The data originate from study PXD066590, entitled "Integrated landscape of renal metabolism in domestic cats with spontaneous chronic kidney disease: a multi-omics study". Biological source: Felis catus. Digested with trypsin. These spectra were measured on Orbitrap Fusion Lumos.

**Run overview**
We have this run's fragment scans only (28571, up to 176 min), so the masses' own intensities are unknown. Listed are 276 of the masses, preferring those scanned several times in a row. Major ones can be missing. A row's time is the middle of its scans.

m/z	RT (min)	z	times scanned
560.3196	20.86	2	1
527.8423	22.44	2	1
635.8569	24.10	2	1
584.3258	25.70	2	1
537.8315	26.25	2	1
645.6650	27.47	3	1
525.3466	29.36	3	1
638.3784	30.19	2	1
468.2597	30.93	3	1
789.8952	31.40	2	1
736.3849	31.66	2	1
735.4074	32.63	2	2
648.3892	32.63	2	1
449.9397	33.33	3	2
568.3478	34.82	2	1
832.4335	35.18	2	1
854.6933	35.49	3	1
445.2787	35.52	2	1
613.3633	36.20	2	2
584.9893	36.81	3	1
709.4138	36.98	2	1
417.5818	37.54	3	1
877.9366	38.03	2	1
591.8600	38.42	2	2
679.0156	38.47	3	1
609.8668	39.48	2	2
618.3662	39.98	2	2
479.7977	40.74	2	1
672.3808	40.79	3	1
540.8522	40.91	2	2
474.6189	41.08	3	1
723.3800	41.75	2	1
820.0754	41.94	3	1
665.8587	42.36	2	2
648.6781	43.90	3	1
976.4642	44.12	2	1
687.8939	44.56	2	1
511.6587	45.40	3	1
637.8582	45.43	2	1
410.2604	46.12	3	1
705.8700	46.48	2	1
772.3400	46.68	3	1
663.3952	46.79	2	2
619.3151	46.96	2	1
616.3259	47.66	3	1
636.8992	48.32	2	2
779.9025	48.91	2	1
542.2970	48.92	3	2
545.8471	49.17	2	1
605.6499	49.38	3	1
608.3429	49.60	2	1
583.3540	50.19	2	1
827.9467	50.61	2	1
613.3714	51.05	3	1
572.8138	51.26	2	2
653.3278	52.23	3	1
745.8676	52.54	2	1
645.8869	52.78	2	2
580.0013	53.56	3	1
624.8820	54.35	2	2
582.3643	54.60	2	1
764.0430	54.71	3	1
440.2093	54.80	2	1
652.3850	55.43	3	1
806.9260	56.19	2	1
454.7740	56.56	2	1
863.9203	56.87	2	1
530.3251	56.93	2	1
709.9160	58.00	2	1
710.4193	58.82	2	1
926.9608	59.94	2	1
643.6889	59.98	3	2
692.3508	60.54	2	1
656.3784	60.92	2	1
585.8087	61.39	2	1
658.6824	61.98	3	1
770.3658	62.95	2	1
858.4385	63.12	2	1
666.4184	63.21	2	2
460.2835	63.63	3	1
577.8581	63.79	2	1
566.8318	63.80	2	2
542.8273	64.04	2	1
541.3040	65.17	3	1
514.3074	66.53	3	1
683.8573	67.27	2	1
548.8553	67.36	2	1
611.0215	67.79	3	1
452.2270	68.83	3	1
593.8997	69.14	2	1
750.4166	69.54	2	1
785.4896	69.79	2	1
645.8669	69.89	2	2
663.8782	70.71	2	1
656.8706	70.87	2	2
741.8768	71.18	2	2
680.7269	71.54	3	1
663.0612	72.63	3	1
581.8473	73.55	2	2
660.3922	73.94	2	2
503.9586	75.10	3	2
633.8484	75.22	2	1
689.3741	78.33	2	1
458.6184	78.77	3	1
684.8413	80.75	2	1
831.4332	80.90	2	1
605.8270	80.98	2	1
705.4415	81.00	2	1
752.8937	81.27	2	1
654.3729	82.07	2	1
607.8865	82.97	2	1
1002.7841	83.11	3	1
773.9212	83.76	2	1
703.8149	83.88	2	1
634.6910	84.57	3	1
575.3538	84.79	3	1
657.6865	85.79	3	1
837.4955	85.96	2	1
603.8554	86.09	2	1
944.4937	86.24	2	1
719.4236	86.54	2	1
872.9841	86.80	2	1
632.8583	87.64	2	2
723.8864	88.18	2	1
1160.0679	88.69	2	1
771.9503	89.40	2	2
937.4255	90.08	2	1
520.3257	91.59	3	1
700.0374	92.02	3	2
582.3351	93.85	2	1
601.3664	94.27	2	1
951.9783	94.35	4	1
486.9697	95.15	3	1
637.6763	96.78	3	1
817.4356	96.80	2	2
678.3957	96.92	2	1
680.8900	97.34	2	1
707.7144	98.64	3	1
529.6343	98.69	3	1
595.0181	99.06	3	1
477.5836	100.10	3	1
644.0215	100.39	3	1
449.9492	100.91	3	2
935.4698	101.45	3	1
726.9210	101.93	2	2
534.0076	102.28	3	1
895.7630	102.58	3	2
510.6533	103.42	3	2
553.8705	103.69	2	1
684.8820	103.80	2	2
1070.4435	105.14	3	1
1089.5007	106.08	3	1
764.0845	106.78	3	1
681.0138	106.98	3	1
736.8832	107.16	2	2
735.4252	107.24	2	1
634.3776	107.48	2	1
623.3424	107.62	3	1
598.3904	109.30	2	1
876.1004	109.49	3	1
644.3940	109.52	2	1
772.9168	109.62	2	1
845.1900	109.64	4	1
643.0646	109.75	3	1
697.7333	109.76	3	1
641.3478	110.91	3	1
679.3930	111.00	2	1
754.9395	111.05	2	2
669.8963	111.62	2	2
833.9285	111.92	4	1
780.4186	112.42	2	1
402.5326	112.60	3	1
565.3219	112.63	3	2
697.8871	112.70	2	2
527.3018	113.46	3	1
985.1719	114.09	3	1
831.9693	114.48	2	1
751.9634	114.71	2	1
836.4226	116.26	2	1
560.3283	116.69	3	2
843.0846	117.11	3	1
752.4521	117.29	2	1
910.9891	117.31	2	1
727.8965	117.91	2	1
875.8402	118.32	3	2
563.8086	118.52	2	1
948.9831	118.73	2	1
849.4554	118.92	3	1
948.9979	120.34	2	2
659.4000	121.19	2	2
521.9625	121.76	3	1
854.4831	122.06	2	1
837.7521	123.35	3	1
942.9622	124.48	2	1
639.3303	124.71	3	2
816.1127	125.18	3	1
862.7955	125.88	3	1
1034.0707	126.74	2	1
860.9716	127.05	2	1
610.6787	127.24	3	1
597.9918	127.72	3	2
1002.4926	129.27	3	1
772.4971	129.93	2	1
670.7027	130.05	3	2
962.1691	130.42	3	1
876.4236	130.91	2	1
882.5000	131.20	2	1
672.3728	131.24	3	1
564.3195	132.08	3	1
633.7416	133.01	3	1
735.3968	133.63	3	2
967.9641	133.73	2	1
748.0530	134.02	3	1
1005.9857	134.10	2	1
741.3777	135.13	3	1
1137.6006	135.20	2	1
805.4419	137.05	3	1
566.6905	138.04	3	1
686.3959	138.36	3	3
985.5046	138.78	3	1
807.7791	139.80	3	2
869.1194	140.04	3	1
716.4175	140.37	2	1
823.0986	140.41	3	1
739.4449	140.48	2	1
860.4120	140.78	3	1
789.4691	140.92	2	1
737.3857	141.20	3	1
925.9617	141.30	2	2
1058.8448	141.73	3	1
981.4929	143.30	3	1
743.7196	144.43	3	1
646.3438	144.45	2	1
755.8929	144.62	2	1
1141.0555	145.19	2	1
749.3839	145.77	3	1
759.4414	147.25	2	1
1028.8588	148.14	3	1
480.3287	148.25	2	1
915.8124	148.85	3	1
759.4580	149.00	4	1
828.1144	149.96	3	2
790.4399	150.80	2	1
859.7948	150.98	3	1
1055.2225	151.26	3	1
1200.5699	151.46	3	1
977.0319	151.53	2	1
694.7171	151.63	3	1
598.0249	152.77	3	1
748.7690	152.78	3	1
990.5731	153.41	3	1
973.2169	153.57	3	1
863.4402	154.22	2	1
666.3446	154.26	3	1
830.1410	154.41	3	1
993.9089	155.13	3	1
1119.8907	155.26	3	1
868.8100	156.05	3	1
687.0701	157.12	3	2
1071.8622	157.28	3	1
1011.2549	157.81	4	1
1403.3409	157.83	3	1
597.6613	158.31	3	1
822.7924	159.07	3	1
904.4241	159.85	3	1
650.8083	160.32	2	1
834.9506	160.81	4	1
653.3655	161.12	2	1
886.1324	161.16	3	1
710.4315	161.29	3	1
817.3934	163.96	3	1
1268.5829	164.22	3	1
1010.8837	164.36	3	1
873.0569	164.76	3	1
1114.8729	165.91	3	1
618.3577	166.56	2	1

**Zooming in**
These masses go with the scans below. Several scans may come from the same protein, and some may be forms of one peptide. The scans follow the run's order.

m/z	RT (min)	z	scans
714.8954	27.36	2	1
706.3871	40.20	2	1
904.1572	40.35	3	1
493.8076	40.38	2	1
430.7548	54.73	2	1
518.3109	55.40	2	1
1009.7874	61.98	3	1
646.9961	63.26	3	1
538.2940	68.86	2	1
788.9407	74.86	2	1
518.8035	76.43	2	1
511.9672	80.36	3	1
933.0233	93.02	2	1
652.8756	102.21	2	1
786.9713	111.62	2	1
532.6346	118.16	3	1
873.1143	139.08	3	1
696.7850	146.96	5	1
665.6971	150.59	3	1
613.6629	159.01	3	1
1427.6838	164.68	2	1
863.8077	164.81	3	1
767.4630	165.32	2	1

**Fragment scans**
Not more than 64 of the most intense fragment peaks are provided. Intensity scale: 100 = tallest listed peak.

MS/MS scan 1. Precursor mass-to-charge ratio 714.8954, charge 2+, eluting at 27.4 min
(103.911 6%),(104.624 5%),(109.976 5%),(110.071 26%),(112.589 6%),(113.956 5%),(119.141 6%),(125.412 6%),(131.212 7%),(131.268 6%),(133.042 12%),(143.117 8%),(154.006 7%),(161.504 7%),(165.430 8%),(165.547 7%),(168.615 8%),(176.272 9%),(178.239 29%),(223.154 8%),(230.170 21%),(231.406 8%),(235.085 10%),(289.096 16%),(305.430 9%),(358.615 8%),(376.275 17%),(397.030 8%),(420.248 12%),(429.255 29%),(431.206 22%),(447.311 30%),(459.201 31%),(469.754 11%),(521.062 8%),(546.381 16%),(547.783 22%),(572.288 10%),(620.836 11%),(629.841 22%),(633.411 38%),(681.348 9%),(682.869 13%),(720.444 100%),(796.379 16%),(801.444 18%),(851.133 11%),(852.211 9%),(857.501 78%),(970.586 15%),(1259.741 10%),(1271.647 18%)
Best hit: GLC[+57.0215]GAIHSSVAK[+229.1629] (0.99)
Annotation:
mz,ion
110.071,Imm-H
133.042,Imm-C(cam)
143.117,a2
230.170,cleaved tag
289.096,int(C[+57.0215]GA)
376.275,y1
420.248,y6-H2O^2
429.255,y6^2
431.206,a5
447.311,y2
459.201,b5
546.381,y3
572.288,b6
620.836,y10-H2O^2
629.841,y10^2
633.411,y4
720.444,y5
796.379,b8
857.501,y6
970.586,y7

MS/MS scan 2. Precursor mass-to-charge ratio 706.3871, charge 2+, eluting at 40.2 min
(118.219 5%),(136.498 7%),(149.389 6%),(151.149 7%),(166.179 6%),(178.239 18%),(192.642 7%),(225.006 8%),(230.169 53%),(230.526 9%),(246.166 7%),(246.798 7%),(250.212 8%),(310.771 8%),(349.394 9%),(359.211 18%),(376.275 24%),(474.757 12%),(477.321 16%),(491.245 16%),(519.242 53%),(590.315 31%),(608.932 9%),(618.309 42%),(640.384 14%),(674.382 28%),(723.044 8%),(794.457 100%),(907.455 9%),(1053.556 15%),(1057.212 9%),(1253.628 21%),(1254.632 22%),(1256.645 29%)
Best hit: [+229.1629]-EC[+57.0215]VPGYTK[+229.1629] (0.99)
Annotation:
mz,ion
230.169,cleaved tag
359.211,b1
376.275,y1
477.321,y2
491.245,a2
519.242,b2
590.315,a3
618.309,b3
640.384,y3
794.457,y5
1053.556,y7

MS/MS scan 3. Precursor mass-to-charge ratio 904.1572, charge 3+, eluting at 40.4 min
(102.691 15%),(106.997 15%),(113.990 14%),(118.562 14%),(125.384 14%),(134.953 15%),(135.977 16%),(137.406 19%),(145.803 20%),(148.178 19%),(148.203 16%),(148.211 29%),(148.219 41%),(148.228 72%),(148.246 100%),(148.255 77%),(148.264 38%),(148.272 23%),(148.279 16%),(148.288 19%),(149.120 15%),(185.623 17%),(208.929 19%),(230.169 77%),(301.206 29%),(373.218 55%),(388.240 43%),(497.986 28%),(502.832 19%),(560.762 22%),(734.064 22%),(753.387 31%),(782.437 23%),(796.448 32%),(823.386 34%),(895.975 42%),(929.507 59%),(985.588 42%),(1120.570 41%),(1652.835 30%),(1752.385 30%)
Best hit: [+229.1629]-ASPAPEAPGPEK[+229.1629]PAAGAPAPDTPR (0.90)
Annotation:
mz,ion
230.169,cleaved tag
301.206,b1
373.218,y3
388.240,b2
753.387,y7
929.507,y17^2
1120.570,y12

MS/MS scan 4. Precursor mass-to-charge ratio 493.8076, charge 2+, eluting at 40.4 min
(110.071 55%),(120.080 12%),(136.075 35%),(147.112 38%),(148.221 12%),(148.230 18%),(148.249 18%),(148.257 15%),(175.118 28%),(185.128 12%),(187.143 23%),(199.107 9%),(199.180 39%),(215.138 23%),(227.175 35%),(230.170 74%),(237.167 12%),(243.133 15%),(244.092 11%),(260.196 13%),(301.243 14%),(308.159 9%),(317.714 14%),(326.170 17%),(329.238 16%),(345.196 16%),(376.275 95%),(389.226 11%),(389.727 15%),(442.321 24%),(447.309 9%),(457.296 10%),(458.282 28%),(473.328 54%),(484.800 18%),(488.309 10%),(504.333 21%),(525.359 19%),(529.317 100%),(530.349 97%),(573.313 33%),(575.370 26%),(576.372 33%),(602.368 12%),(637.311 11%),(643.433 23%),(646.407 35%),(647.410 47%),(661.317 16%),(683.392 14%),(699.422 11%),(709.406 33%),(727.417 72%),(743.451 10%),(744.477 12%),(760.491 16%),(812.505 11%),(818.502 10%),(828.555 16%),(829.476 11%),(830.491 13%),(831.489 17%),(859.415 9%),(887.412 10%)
Best hit: [+42.0106]-VTTLGPK[+229.1629] (0.99)
Annotation:
mz,ion
215.138,a2
230.170,cleaved tag
243.133,b2
326.170,b3-H2O
376.275,y1
473.328,y2
484.800,precursor-H2O^2
530.349,y3
643.433,y4
744.477,y5

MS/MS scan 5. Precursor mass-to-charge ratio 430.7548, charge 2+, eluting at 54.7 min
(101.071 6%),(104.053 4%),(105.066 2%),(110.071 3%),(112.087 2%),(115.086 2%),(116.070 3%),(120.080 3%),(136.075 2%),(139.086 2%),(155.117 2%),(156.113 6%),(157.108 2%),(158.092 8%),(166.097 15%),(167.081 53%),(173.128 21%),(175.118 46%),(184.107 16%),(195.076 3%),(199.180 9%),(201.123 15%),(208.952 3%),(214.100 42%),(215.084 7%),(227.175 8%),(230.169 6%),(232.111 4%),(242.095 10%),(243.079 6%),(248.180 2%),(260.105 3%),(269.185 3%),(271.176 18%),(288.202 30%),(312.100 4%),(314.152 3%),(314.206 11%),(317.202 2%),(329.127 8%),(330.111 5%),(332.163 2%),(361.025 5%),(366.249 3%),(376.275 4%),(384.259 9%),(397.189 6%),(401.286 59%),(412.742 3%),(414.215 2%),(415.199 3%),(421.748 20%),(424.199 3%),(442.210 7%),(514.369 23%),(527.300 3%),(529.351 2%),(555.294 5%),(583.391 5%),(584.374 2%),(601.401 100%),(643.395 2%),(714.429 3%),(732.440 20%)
Best hit: unknown

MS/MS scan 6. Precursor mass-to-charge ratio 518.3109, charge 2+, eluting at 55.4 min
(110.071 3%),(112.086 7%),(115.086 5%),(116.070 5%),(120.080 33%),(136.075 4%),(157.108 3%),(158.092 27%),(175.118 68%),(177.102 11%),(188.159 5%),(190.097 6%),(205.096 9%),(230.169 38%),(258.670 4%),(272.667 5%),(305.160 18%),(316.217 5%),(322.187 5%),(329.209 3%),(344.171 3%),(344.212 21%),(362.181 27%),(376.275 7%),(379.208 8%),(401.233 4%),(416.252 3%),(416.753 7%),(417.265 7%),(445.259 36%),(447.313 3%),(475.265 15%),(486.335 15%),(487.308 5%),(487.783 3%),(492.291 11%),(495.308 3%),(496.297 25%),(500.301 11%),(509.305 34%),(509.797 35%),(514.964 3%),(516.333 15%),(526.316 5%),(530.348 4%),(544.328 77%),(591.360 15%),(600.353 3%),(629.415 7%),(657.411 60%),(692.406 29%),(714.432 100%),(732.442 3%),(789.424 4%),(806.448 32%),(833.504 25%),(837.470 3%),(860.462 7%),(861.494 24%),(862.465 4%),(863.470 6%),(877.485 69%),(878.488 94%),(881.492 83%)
Best hit: [+229.1629]-NTVLGFR (0.99)
Annotation:
mz,ion
112.086,Imm-R-NH3
120.080,Imm-F
157.108,y1-H2O
158.092,y1-NH3
175.118,y1
177.102,int(GF-CO)
205.096,int(GF)
230.169,cleaved tag
305.160,y2-NH3
316.217,a1
322.187,y2
344.212,b1
362.181,y3-NH3
379.208,y3
417.265,a2
445.259,b2
475.265,y4-NH3
492.291,y4
509.305,precursor-H2O^2
509.797,precursor-NH3^2
516.333,a3
526.316,b3-H2O
544.328,b3
591.360,y5
629.415,a4
657.411,b4
692.406,y6
714.432,b5
833.504,a6
861.494,b6

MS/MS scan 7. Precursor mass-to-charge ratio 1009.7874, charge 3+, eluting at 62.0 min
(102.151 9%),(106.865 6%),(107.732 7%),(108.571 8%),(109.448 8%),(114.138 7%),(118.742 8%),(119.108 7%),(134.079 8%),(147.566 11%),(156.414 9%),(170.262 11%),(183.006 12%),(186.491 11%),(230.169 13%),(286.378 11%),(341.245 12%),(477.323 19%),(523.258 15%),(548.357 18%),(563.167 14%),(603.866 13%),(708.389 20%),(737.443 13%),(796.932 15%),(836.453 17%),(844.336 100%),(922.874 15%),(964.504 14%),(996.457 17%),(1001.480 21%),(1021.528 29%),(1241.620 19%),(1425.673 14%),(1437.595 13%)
Best hit: [+229.1629]-FRDEEC[+57.0215]SC[+57.0215]VC[+57.0215]DVGYGGAQC[+57.0215]ATK[+229.1629] (0.90)
Annotation:
mz,ion
230.169,cleaved tag
477.323,y2
548.357,y3
708.389,y4
836.453,y5
844.336,b11^2
964.504,y7
1021.528,y8
1241.620,y10

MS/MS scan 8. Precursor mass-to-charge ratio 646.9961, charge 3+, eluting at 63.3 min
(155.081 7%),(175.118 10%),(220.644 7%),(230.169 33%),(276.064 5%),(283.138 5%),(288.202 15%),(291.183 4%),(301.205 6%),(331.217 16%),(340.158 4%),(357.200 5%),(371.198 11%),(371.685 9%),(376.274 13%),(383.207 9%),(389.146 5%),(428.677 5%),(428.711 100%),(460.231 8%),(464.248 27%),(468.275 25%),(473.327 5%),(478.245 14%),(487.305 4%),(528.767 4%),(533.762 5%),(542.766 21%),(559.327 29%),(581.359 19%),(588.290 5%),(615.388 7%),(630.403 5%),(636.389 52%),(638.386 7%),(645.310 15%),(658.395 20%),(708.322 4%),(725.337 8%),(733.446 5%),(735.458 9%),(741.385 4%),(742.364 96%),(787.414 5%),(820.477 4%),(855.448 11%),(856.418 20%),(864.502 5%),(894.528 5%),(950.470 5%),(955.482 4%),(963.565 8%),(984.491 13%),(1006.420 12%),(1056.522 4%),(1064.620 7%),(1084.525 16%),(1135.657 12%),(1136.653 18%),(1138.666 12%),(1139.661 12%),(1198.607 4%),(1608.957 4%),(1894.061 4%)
Best hit: [+229.1629]-THLC[+57.0215]DVEIPGQGPMR (0.99)
Annotation:
mz,ion
155.081,int(PG)
175.118,y1
230.169,cleaved tag
276.064,int(C[+57.0215]D)
283.138,int(PGQ)
291.183,b3^2
331.217,b1
340.158,int(PGQG)
371.198,b4^2
371.685,y7^2
389.146,int(LC[+57.0215]D)
428.711,b5^2
460.231,y4
468.275,b2
478.245,b6^2
533.762,b7-H2O^2
542.766,b7^2
581.359,b3
588.290,y5
645.310,y6
725.337,y7-NH3
741.385,b4
742.364,y7
855.448,y8
856.418,b5
955.482,b6
984.491,y9
1084.525,b7

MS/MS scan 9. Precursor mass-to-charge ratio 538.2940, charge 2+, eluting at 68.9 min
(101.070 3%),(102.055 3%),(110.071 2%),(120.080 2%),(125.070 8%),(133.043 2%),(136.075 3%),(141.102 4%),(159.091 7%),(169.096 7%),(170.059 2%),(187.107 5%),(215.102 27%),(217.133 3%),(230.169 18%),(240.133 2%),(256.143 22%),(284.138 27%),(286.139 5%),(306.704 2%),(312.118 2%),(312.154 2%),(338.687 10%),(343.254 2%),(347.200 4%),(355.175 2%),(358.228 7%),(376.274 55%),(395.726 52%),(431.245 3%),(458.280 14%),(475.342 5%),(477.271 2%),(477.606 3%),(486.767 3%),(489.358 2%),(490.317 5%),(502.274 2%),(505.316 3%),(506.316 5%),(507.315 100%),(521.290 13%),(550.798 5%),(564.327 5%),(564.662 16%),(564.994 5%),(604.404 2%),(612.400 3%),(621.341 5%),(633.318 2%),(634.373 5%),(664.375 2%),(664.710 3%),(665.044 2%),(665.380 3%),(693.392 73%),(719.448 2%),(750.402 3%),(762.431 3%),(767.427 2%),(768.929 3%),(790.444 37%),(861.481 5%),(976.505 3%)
Best hit: VDAPWMK[+229.1629] (0.99)
Annotation:
mz,ion
141.102,int(AP-CO)
159.091,Imm-W
169.096,int(AP)
187.107,a2
215.102,b2
230.169,cleaved tag
256.143,int(PW-CO)
284.138,int(PW)
286.139,b3
355.175,int(APW)
376.274,y1
395.726,y4^2
431.245,y5^2
507.315,y2
693.392,y3
790.444,y4
861.481,y5
976.505,y6

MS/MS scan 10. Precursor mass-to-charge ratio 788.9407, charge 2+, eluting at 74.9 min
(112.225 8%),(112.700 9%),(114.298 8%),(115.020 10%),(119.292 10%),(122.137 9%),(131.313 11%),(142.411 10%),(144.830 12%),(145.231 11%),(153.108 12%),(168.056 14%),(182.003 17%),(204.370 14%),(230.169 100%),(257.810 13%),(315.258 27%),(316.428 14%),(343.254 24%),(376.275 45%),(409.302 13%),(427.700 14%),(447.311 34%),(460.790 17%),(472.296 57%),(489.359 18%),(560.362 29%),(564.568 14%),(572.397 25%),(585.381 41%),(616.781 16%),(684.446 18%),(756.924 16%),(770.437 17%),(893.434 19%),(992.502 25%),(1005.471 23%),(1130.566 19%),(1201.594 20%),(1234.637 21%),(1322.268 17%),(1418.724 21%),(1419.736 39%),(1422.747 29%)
Best hit: [+229.1629]-IEIVGNC[+57.0215]DAK[+229.1629] (0.99)
Annotation:
mz,ion
230.169,cleaved tag
315.258,a1
343.254,b1
376.275,y1
447.311,y2
472.296,b2
585.381,b3
684.446,b4
893.434,y6
992.502,y7
1130.566,b8
1234.637,y9

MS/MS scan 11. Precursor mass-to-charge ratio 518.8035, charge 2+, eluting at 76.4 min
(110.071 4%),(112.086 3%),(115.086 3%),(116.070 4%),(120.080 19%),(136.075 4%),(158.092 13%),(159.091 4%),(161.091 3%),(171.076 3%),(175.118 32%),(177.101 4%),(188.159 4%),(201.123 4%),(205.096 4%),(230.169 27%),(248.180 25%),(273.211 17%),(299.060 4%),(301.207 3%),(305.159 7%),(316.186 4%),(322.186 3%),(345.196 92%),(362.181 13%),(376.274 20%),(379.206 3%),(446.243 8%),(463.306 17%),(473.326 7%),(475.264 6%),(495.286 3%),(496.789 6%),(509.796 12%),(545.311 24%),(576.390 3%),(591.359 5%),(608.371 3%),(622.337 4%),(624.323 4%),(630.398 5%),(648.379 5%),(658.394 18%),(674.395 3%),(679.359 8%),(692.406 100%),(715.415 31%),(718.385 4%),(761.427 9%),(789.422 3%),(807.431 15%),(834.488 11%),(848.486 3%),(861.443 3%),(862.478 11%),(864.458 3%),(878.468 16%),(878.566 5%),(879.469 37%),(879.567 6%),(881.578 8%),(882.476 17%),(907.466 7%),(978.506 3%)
Against scan 6, this peptide measures about 0.99 Da heavier. Recurring here: scan 6's y1, y2, y3, y5 and y6. Shifted by that mass: that scan's b1 to 345.196, b2 to 446.243, b3 to 545.311, b4 to 658.394, b5 to 715.415.
Best hit: [+229.1629]-N[+0.9840]TVLGFR (0.99)
Annotation:
mz,ion
112.086,Imm-R-NH3
120.080,Imm-F
158.092,y1-NH3
175.118,y1
177.101,int(GF-CO)
201.123,int(TV)
205.096,int(GF)
230.169,cleaved tag
305.159,y2-NH3
322.186,y2
345.196,b1
362.181,y3-NH3
379.206,y3
446.243,b2
475.264,y4-NH3
509.796,precursor-H2O^2
545.311,b3
591.359,y5
630.398,a4
658.394,b4
674.395,y6-H2O
692.406,y6
715.415,b5
834.488,a6
862.478,b6

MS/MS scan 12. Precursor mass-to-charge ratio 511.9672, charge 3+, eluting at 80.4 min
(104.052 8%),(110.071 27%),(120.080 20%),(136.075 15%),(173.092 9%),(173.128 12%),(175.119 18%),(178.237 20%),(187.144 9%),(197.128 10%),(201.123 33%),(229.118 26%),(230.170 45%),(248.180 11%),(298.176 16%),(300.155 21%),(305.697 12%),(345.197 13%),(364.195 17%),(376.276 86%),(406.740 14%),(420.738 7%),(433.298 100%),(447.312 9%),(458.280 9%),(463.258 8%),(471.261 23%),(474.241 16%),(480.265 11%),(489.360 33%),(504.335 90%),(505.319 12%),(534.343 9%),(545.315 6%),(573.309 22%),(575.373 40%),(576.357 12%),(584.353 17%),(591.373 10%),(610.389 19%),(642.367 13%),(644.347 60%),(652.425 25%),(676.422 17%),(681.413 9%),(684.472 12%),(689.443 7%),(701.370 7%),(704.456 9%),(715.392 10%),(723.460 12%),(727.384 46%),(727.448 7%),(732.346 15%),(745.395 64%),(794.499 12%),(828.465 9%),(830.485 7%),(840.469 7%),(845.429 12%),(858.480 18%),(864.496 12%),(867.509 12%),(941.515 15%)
Best hit: [+229.1629]-N[+0.9840]EVATLTAAGK[+229.1629] (0.99)
Annotation:
mz,ion
173.092,int(AT)
201.123,int(EV-CO)
229.118,int(EV)
230.170,cleaved tag
300.155,int(EVA)
345.197,b1
376.276,y1
433.298,y2
474.241,b2
504.335,y3
545.315,a3
573.309,b3
575.373,y4
644.347,b4
676.422,y5
727.384,b5-H2O
745.395,b5
830.485,a6
840.469,b6-H2O
858.480,b6
941.515,b7-H2O

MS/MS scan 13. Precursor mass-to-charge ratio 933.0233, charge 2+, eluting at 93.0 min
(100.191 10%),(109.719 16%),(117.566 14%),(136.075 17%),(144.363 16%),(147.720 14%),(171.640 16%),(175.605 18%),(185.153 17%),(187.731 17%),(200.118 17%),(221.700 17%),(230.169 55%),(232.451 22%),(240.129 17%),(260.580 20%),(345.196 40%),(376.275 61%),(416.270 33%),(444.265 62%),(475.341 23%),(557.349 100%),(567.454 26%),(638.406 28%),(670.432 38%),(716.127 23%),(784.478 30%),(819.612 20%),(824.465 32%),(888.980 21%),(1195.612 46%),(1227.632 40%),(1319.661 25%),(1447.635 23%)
Best hit: [+229.1629]-DVIINQEGEYVK[+229.1629] (0.99)
Annotation:
mz,ion
136.075,Imm-Y
230.169,cleaved tag
345.196,b1
376.275,y1
416.270,a2
444.265,b2
475.341,y2
557.349,b3
638.406,y3
670.432,b4
784.478,b5
824.465,y5
1195.612,y8
1227.632,b9

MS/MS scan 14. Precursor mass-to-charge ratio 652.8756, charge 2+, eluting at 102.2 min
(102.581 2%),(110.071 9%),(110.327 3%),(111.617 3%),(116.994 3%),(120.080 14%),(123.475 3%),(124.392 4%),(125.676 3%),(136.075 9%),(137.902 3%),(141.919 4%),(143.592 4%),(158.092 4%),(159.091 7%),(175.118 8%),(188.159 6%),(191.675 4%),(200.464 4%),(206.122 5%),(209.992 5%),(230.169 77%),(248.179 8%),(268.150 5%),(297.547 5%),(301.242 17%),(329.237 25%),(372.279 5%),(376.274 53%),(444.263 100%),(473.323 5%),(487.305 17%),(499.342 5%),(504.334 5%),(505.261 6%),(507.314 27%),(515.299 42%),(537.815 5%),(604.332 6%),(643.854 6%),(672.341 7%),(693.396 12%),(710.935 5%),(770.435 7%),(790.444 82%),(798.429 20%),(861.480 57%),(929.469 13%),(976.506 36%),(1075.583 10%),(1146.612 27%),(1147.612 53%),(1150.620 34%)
Against scan 9, the neutral mass is about 229.16 Da heavier. The peaks in common include that scan's y1, y2, y3, y4, y5 and y6. Moved by the same mass: that scan's b2 to 444.263, b3 to 515.299.
Best hit: [+229.1629]-VDAPWMK[+229.1629] (0.99)
Annotation:
mz,ion
159.091,Imm-W
230.169,cleaved tag
301.242,a1
329.237,b1
376.274,y1
444.263,b2
487.305,a3
507.314,y2
515.299,b3
693.396,y3
770.435,a5
790.444,y4
798.429,b5
861.480,y5
929.469,b6
976.506,y6

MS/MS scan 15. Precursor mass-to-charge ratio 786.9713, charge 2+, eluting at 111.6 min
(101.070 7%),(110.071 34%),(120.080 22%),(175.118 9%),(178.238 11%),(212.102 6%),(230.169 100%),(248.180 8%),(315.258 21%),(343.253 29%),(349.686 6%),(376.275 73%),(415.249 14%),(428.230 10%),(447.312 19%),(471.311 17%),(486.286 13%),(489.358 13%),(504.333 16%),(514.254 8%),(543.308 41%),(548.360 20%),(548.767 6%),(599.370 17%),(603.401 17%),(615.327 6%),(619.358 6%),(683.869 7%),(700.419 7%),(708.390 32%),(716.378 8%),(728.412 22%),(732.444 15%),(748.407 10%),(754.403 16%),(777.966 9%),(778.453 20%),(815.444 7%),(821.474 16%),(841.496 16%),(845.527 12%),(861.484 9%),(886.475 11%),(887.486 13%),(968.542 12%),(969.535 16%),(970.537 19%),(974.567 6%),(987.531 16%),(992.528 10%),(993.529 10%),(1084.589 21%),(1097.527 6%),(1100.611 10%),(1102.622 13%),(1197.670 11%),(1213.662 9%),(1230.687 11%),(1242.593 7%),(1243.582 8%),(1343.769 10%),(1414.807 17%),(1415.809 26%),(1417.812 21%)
Best hit: [+229.1629]-LQQEIENLK[+229.1629] (0.99)
Annotation:
mz,ion
101.070,Imm-Q
230.169,cleaved tag
315.258,a1
343.253,b1
376.275,y1
471.311,b2
489.358,y2
543.308,y7-NH3^2
599.370,b3
603.401,y3
700.419,a4
728.412,b4
732.444,y4
777.966,precursor-H2O^2
778.453,precursor-NH3^2
841.496,b5
845.527,y5
970.537,b6
974.567,y6
1084.589,b7
1102.622,y7
1197.670,b8
1213.662,y8-NH3
1230.687,y8

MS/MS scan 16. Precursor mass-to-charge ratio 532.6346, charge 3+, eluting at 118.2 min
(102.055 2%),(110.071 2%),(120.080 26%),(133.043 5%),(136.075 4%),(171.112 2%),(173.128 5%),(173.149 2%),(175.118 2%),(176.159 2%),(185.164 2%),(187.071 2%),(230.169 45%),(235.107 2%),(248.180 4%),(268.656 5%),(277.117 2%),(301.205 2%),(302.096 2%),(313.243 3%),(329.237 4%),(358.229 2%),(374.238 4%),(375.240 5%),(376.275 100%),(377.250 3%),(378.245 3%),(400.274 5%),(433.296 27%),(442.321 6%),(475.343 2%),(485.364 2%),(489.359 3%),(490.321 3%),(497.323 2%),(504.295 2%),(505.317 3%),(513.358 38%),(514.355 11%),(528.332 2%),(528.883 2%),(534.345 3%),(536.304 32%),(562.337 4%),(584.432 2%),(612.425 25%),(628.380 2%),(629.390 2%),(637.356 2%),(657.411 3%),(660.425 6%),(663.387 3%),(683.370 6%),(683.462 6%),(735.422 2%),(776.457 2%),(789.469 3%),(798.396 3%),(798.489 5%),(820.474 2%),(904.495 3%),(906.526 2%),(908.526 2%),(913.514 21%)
Best hit: [+229.1629]-VIAVADDFC[+57.0215]K[+229.1629] (0.99)
Annotation:
mz,ion
120.080,Imm-F
133.043,Imm-C(cam)
171.112,int(AV)
187.071,int(AD)
230.169,cleaved tag
268.656,y2^2
302.096,int(ADD)
329.237,b1
376.275,y1
442.321,b2
485.364,a3
513.358,b3
536.304,y2
584.432,a4
612.425,b4
683.370,y3
683.462,b5
798.396,y4
798.489,b6
913.514,b7

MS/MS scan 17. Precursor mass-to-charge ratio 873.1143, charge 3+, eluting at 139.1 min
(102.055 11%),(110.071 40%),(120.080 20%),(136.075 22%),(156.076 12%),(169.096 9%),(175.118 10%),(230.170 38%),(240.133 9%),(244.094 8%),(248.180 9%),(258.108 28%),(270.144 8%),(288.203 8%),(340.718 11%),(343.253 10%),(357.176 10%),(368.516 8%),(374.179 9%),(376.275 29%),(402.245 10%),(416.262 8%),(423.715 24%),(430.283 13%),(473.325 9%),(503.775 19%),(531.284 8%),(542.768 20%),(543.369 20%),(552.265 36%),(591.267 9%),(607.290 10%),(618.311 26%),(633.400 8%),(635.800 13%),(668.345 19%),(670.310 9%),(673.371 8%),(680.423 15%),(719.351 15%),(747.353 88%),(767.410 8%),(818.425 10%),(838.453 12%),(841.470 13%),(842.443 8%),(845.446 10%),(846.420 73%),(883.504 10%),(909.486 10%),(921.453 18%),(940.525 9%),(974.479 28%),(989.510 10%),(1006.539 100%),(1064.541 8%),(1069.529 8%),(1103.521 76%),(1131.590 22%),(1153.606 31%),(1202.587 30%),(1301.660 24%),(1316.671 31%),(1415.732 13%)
Best hit: [+229.1629]-LC[+57.0215]DEVQEVVYFPAAVHENLR (0.99)
Annotation:
mz,ion
102.055,Imm-E
110.071,Imm-H
120.080,Imm-F
136.075,Imm-Y
169.096,int(PA)
175.118,y1
230.170,cleaved tag
240.133,int(PAA)
244.094,int(EN)
258.108,int(QE)
288.203,y2
343.253,b1
357.176,int(EVQ)
402.245,y3
503.775,y9^2
531.284,y4
618.311,b3
668.345,y5
747.353,b4
767.410,y6
818.425,a5
838.453,y7
846.420,b5
909.486,y8
974.479,b6
989.510,y9-NH3
1006.539,y9
1103.521,b7
1153.606,y10
1202.587,b8
1301.660,b9
1316.671,y11
1415.732,y12

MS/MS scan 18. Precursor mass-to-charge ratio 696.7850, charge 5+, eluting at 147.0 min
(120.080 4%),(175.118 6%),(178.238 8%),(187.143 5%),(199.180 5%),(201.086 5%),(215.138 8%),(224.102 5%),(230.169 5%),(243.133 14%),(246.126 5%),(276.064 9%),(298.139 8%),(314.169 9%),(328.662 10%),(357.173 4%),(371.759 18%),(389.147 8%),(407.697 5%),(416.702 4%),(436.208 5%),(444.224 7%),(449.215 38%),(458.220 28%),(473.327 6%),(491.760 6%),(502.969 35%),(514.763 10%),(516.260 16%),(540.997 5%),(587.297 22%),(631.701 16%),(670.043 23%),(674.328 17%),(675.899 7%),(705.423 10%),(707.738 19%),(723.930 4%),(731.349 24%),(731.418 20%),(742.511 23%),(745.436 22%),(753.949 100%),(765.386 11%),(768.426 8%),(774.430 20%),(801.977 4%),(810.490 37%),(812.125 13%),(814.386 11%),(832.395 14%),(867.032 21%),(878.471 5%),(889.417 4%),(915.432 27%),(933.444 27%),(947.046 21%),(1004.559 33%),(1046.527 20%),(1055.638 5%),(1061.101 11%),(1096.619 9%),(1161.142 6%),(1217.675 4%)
Best hit: [+229.1629]-DGNASGTTLLEALDC[+57.0215]ILPPTRPTDK[+229.1629]PLR (0.99)
Annotation:
mz,ion
175.118,y1
187.143,int(TL-CO)
201.086,int(EA)
215.138,int(TL)
230.169,cleaved tag
243.133,int(LE)
276.064,int(DC[+57.0215])
314.169,int(LEA)
371.759,y4^2
389.147,int(LDC[+57.0215])
502.969,y11^3
516.260,b3
587.297,b4
631.701,y14^3
670.043,y15^3
674.328,b5
705.423,y10^2
707.738,y16^3
731.349,b6
731.418,y17^3
742.511,y4
745.436,y11-NH3^2
753.949,y11^2
774.430,y18^3
801.977,y12-NH3^2
810.490,y12^2
812.125,y19^3
814.386,b7-H2O
832.395,b7
867.032,y13^2
915.432,b8-H2O
933.444,b8
947.046,y14^2
1004.559,y15^2
1046.527,b9
1055.638,y7
1061.101,y16^2
1096.619,y17^2
1161.142,y18^2
1217.675,y19^2

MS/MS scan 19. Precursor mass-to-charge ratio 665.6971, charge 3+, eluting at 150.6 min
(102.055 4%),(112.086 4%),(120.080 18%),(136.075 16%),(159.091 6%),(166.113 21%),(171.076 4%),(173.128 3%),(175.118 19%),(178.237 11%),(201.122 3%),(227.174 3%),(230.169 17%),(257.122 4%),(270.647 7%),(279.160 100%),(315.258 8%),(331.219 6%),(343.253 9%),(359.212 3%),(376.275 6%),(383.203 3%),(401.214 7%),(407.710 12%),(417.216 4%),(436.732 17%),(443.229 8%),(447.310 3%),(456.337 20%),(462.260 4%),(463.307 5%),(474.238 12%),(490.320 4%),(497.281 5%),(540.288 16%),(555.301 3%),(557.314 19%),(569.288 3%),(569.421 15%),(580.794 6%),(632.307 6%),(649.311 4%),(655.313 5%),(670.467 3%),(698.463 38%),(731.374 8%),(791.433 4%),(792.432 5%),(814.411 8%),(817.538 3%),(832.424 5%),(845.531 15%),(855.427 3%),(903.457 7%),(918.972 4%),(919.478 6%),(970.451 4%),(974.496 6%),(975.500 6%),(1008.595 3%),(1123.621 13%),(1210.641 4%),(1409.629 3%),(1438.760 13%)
Best hit: [+229.1629]-LLIEFYDSLDPERR (0.99)
Annotation:
mz,ion
102.055,Imm-E
112.086,Imm-R-NH3
120.080,Imm-F
136.075,Imm-Y
166.113,y2^2
173.128,int(SL-CO)
175.118,y1
201.122,int(SL)
227.174,int(LI)
230.169,cleaved tag
270.647,y4-NH3^2
279.160,y4^2
315.258,a1
331.219,y2
343.253,b1
383.203,int(PER)
436.732,y7^2
456.337,b2
540.288,y4-NH3
557.314,y4
569.421,b3
649.311,y10^2
655.313,y5-NH3
670.467,a4
698.463,b4
817.538,a5
845.531,b5
855.427,y7-NH3
970.451,y8-NH3
1008.595,b6
1123.621,b7
1210.641,b8
1409.629,y11-NH3
1438.760,b10

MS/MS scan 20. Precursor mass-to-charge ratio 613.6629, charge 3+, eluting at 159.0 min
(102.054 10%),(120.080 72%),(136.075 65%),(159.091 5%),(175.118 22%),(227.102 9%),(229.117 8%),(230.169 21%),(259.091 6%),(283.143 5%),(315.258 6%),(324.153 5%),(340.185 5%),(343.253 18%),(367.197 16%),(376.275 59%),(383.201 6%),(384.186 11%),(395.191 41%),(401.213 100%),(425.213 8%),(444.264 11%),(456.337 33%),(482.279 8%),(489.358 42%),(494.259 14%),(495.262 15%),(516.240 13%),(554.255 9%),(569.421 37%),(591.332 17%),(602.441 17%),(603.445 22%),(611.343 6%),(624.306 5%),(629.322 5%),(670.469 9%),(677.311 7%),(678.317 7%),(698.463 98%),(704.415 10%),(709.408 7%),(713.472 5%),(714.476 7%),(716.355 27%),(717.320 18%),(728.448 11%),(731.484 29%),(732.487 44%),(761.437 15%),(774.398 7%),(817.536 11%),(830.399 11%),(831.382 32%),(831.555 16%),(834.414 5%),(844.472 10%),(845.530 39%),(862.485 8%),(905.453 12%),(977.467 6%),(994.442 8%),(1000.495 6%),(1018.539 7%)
Relative to scan 19, this peptide measures about 156.10 Da lighter. Shared peaks include scan 19's b1, b2, b3, b4, b5 and y1. Shifted by that mass: that scan's y4 to 401.213 (y3 here).
Best hit: [+229.1629]-LLIEFYDSLDPER (0.99)
Annotation:
mz,ion
102.054,Imm-E
120.080,Imm-F
136.075,Imm-Y
175.118,y1
227.102,int(PE)
229.117,int(LD)
230.169,cleaved tag
315.258,a1
343.253,b1
383.201,y3-H2O
384.186,y3-NH3
401.213,y3
456.337,b2
516.240,y4
569.421,b3
629.322,y5
670.469,a4
698.463,b4
716.355,y6
817.536,a5
831.382,y7
845.530,b5
994.442,y8

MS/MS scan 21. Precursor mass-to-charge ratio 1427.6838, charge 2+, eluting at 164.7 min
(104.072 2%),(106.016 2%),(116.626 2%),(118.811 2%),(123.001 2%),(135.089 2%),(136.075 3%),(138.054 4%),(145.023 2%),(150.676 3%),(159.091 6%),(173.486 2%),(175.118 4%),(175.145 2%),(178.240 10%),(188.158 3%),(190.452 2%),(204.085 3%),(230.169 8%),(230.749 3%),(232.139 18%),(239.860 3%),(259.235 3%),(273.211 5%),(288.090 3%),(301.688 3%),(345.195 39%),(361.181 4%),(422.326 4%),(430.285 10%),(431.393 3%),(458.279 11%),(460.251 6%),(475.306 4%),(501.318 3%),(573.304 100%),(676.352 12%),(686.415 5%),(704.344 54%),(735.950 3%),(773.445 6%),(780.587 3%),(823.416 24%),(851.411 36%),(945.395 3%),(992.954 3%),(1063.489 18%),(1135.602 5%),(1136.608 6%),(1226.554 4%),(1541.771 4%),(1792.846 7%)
Best hit: [+229.1629]-DLDMFPDYSYGWFNTSLIVEGR (0.99)
Annotation:
mz,ion
136.075,Imm-Y
159.091,Imm-W
175.118,y1
230.169,cleaved tag
232.139,y2
345.195,b1
361.181,y3
430.285,a2
458.279,b2
460.251,y4
573.304,b3
676.352,a4
686.415,y6
704.344,b4
773.445,y7
823.416,a5
851.411,b5
1063.489,b7
1135.602,y10
1136.608,y10 iso1
1226.554,b8
1541.771,y13

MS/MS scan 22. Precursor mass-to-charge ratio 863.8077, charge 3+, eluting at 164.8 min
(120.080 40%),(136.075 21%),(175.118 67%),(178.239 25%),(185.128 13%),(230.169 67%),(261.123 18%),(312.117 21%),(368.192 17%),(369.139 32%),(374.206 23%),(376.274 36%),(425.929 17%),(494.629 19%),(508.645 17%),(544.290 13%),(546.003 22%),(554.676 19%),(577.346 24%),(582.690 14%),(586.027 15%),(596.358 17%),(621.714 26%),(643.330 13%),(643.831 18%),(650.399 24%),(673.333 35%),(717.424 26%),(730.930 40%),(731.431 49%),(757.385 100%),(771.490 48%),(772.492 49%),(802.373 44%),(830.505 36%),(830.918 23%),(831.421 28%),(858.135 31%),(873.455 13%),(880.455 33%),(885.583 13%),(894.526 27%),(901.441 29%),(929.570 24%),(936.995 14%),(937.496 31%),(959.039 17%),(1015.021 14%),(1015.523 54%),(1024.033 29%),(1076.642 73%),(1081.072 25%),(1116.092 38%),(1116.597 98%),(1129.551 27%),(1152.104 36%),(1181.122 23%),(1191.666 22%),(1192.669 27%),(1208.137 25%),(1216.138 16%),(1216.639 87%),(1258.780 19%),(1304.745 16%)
Best hit: [+229.1629]-EGQEEVLDRLDFVLSSLAALR (0.99)
Annotation:
mz,ion
120.080,Imm-F
175.118,y1
185.128,int(LA)
230.169,cleaved tag
544.290,b3
643.330,b9^2
643.831,b9^2 iso1
673.333,b4
717.424,y7
730.930,y13^2
731.431,y13^2 iso1
757.385,b11^2
802.373,b5
830.505,y8
830.918,b12^2
831.421,b12^2 iso1
858.135,precursor-NH3^3
880.455,b13^2
894.526,y16^2
901.441,b6
929.570,y9
936.995,b14^2
959.039,y17^2
1015.021,b16-H2O^2
1015.523,b16-NH3^2
1024.033,b16^2
1076.642,y10
1116.092,b18^2
1116.597,b18^2 iso1
1129.551,b8
1191.666,y11
1192.669,y11 iso1
1208.137,b20^2
1304.745,y12

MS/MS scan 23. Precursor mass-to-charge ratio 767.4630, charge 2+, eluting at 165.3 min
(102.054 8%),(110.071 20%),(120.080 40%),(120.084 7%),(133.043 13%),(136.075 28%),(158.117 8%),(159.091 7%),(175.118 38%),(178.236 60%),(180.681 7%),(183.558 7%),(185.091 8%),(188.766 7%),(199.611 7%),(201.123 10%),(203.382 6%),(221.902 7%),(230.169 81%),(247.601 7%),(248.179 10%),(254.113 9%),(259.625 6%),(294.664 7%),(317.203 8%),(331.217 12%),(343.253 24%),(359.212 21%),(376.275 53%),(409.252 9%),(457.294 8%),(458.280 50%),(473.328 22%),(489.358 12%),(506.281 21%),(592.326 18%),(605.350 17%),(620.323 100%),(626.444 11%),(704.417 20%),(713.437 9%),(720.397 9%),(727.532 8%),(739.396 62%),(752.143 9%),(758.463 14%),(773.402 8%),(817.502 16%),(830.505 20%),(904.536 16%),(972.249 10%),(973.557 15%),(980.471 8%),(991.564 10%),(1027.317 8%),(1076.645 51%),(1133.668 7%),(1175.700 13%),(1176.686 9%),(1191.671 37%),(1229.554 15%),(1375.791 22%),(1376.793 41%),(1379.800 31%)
Compared with scan 22, the neutral mass is about 1055.49 Da lighter. Shared peaks include that scan's y1, y8, y10 and y11.
Best hit: [+229.1629]-LDFVLSSLAALR (0.99)
Annotation:
mz,ion
120.080,Imm-F
175.118,y1
230.169,cleaved tag
343.253,b1
359.212,y7^2
458.280,b2
605.350,b3
704.417,b4
758.463,precursor-H2O^2
817.502,b5
830.505,y8
904.536,b6
973.557,b7-H2O
991.564,b7
1076.645,y10
1175.700,b9
1191.671,y11

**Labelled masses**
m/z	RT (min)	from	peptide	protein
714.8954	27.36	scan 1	GLC[+57.0215]GAIHSSVAK[+229.1629]	ATP5F1C
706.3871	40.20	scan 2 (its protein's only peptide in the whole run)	[+229.1629]-EC[+57.0215]VPGYTK[+229.1629]	CRELD2 (rests on one peptide)
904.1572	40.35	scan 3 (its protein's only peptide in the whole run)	[+229.1629]-ASPAPEAPGPEK[+229.1629]PAAGAPAPDTPR	SCARF2 (rests on one peptide)
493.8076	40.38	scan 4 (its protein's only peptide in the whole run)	[+42.0106]-VTTLGPK[+229.1629]	LMLN (rests on one peptide)
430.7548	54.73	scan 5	unknown	-
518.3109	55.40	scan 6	[+229.1629]-NTVLGFR	DAO
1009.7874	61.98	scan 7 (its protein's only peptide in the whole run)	[+229.1629]-FRDEEC[+57.0215]SC[+57.0215]VC[+57.0215]DVGYGGAQC[+57.0215]ATK[+229.1629]	CLEC18A (rests on one peptide)
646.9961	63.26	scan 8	[+229.1629]-THLC[+57.0215]DVEIPGQGPMR	NIT1
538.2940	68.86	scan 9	VDAPWMK[+229.1629]	DAO
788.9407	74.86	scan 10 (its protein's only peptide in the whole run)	[+229.1629]-IEIVGNC[+57.0215]DAK[+229.1629]	NARS2 (rests on one peptide)
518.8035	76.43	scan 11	[+229.1629]-N[+0.9840]TVLGFR	DAO
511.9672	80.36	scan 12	[+229.1629]-N[+0.9840]EVATLTAAGK[+229.1629]	ATP5F1C
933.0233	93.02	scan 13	[+229.1629]-DVIINQEGEYVK[+229.1629]	a variant or close relative of EML4
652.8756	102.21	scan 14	[+229.1629]-VDAPWMK[+229.1629]	DAO
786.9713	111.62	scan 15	[+229.1629]-LQQEIENLK[+229.1629]	CCDC93
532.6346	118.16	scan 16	[+229.1629]-VIAVADDFC[+57.0215]K[+229.1629]	EML4
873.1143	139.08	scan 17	[+229.1629]-LC[+57.0215]DEVQEVVYFPAAVHENLR	SCRN3
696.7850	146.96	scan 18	[+229.1629]-DGNASGTTLLEALDC[+57.0215]ILPPTRPTDK[+229.1629]PLR	EEF1A1
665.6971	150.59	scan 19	[+229.1629]-LLIEFYDSLDPERR	AGPAT5
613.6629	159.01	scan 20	[+229.1629]-LLIEFYDSLDPER	AGPAT5
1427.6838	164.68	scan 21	[+229.1629]-DLDMFPDYSYGWFNTSLIVEGR	DAO
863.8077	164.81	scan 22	[+229.1629]-EGQEEVLDRLDFVLSSLAALR	RMDN3
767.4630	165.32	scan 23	[+229.1629]-LDFVLSSLAALR	RMDN3

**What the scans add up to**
- Scans 1 and 12: 2 peptides of ATP synthase subunit gamma (ATP5F1C, A0ABI7YGW2). These scans cover residues 101-112 and 116-126 of its 298 residues.
- Scans 6, 9, 11, 14 and 21: 3 peptides of D-amino-acid oxidase (DAO, A0ABI8ACL7). These scans cover residues 109-115, 121-142 and 305-311 of its 447 residues.
- Scans 13 and 16: 2 peptides of EMAP like 4 (EML4, A0ABI7Z535) or of its close relatives.
- Scans 19 and 20: 2 peptides of Phospholipid/glycerol acyltransferase domain-containing protein (AGPAT5, A0ABI7VVJ4). These scans cover residues 292-305 of its 426 residues.
- Scans 22 and 23: 2 peptides of Regulator of microtubule dynamics protein 3 (RMDN3, A0ABI7XJ25). These scans cover residues 85-105 of its 493 residues.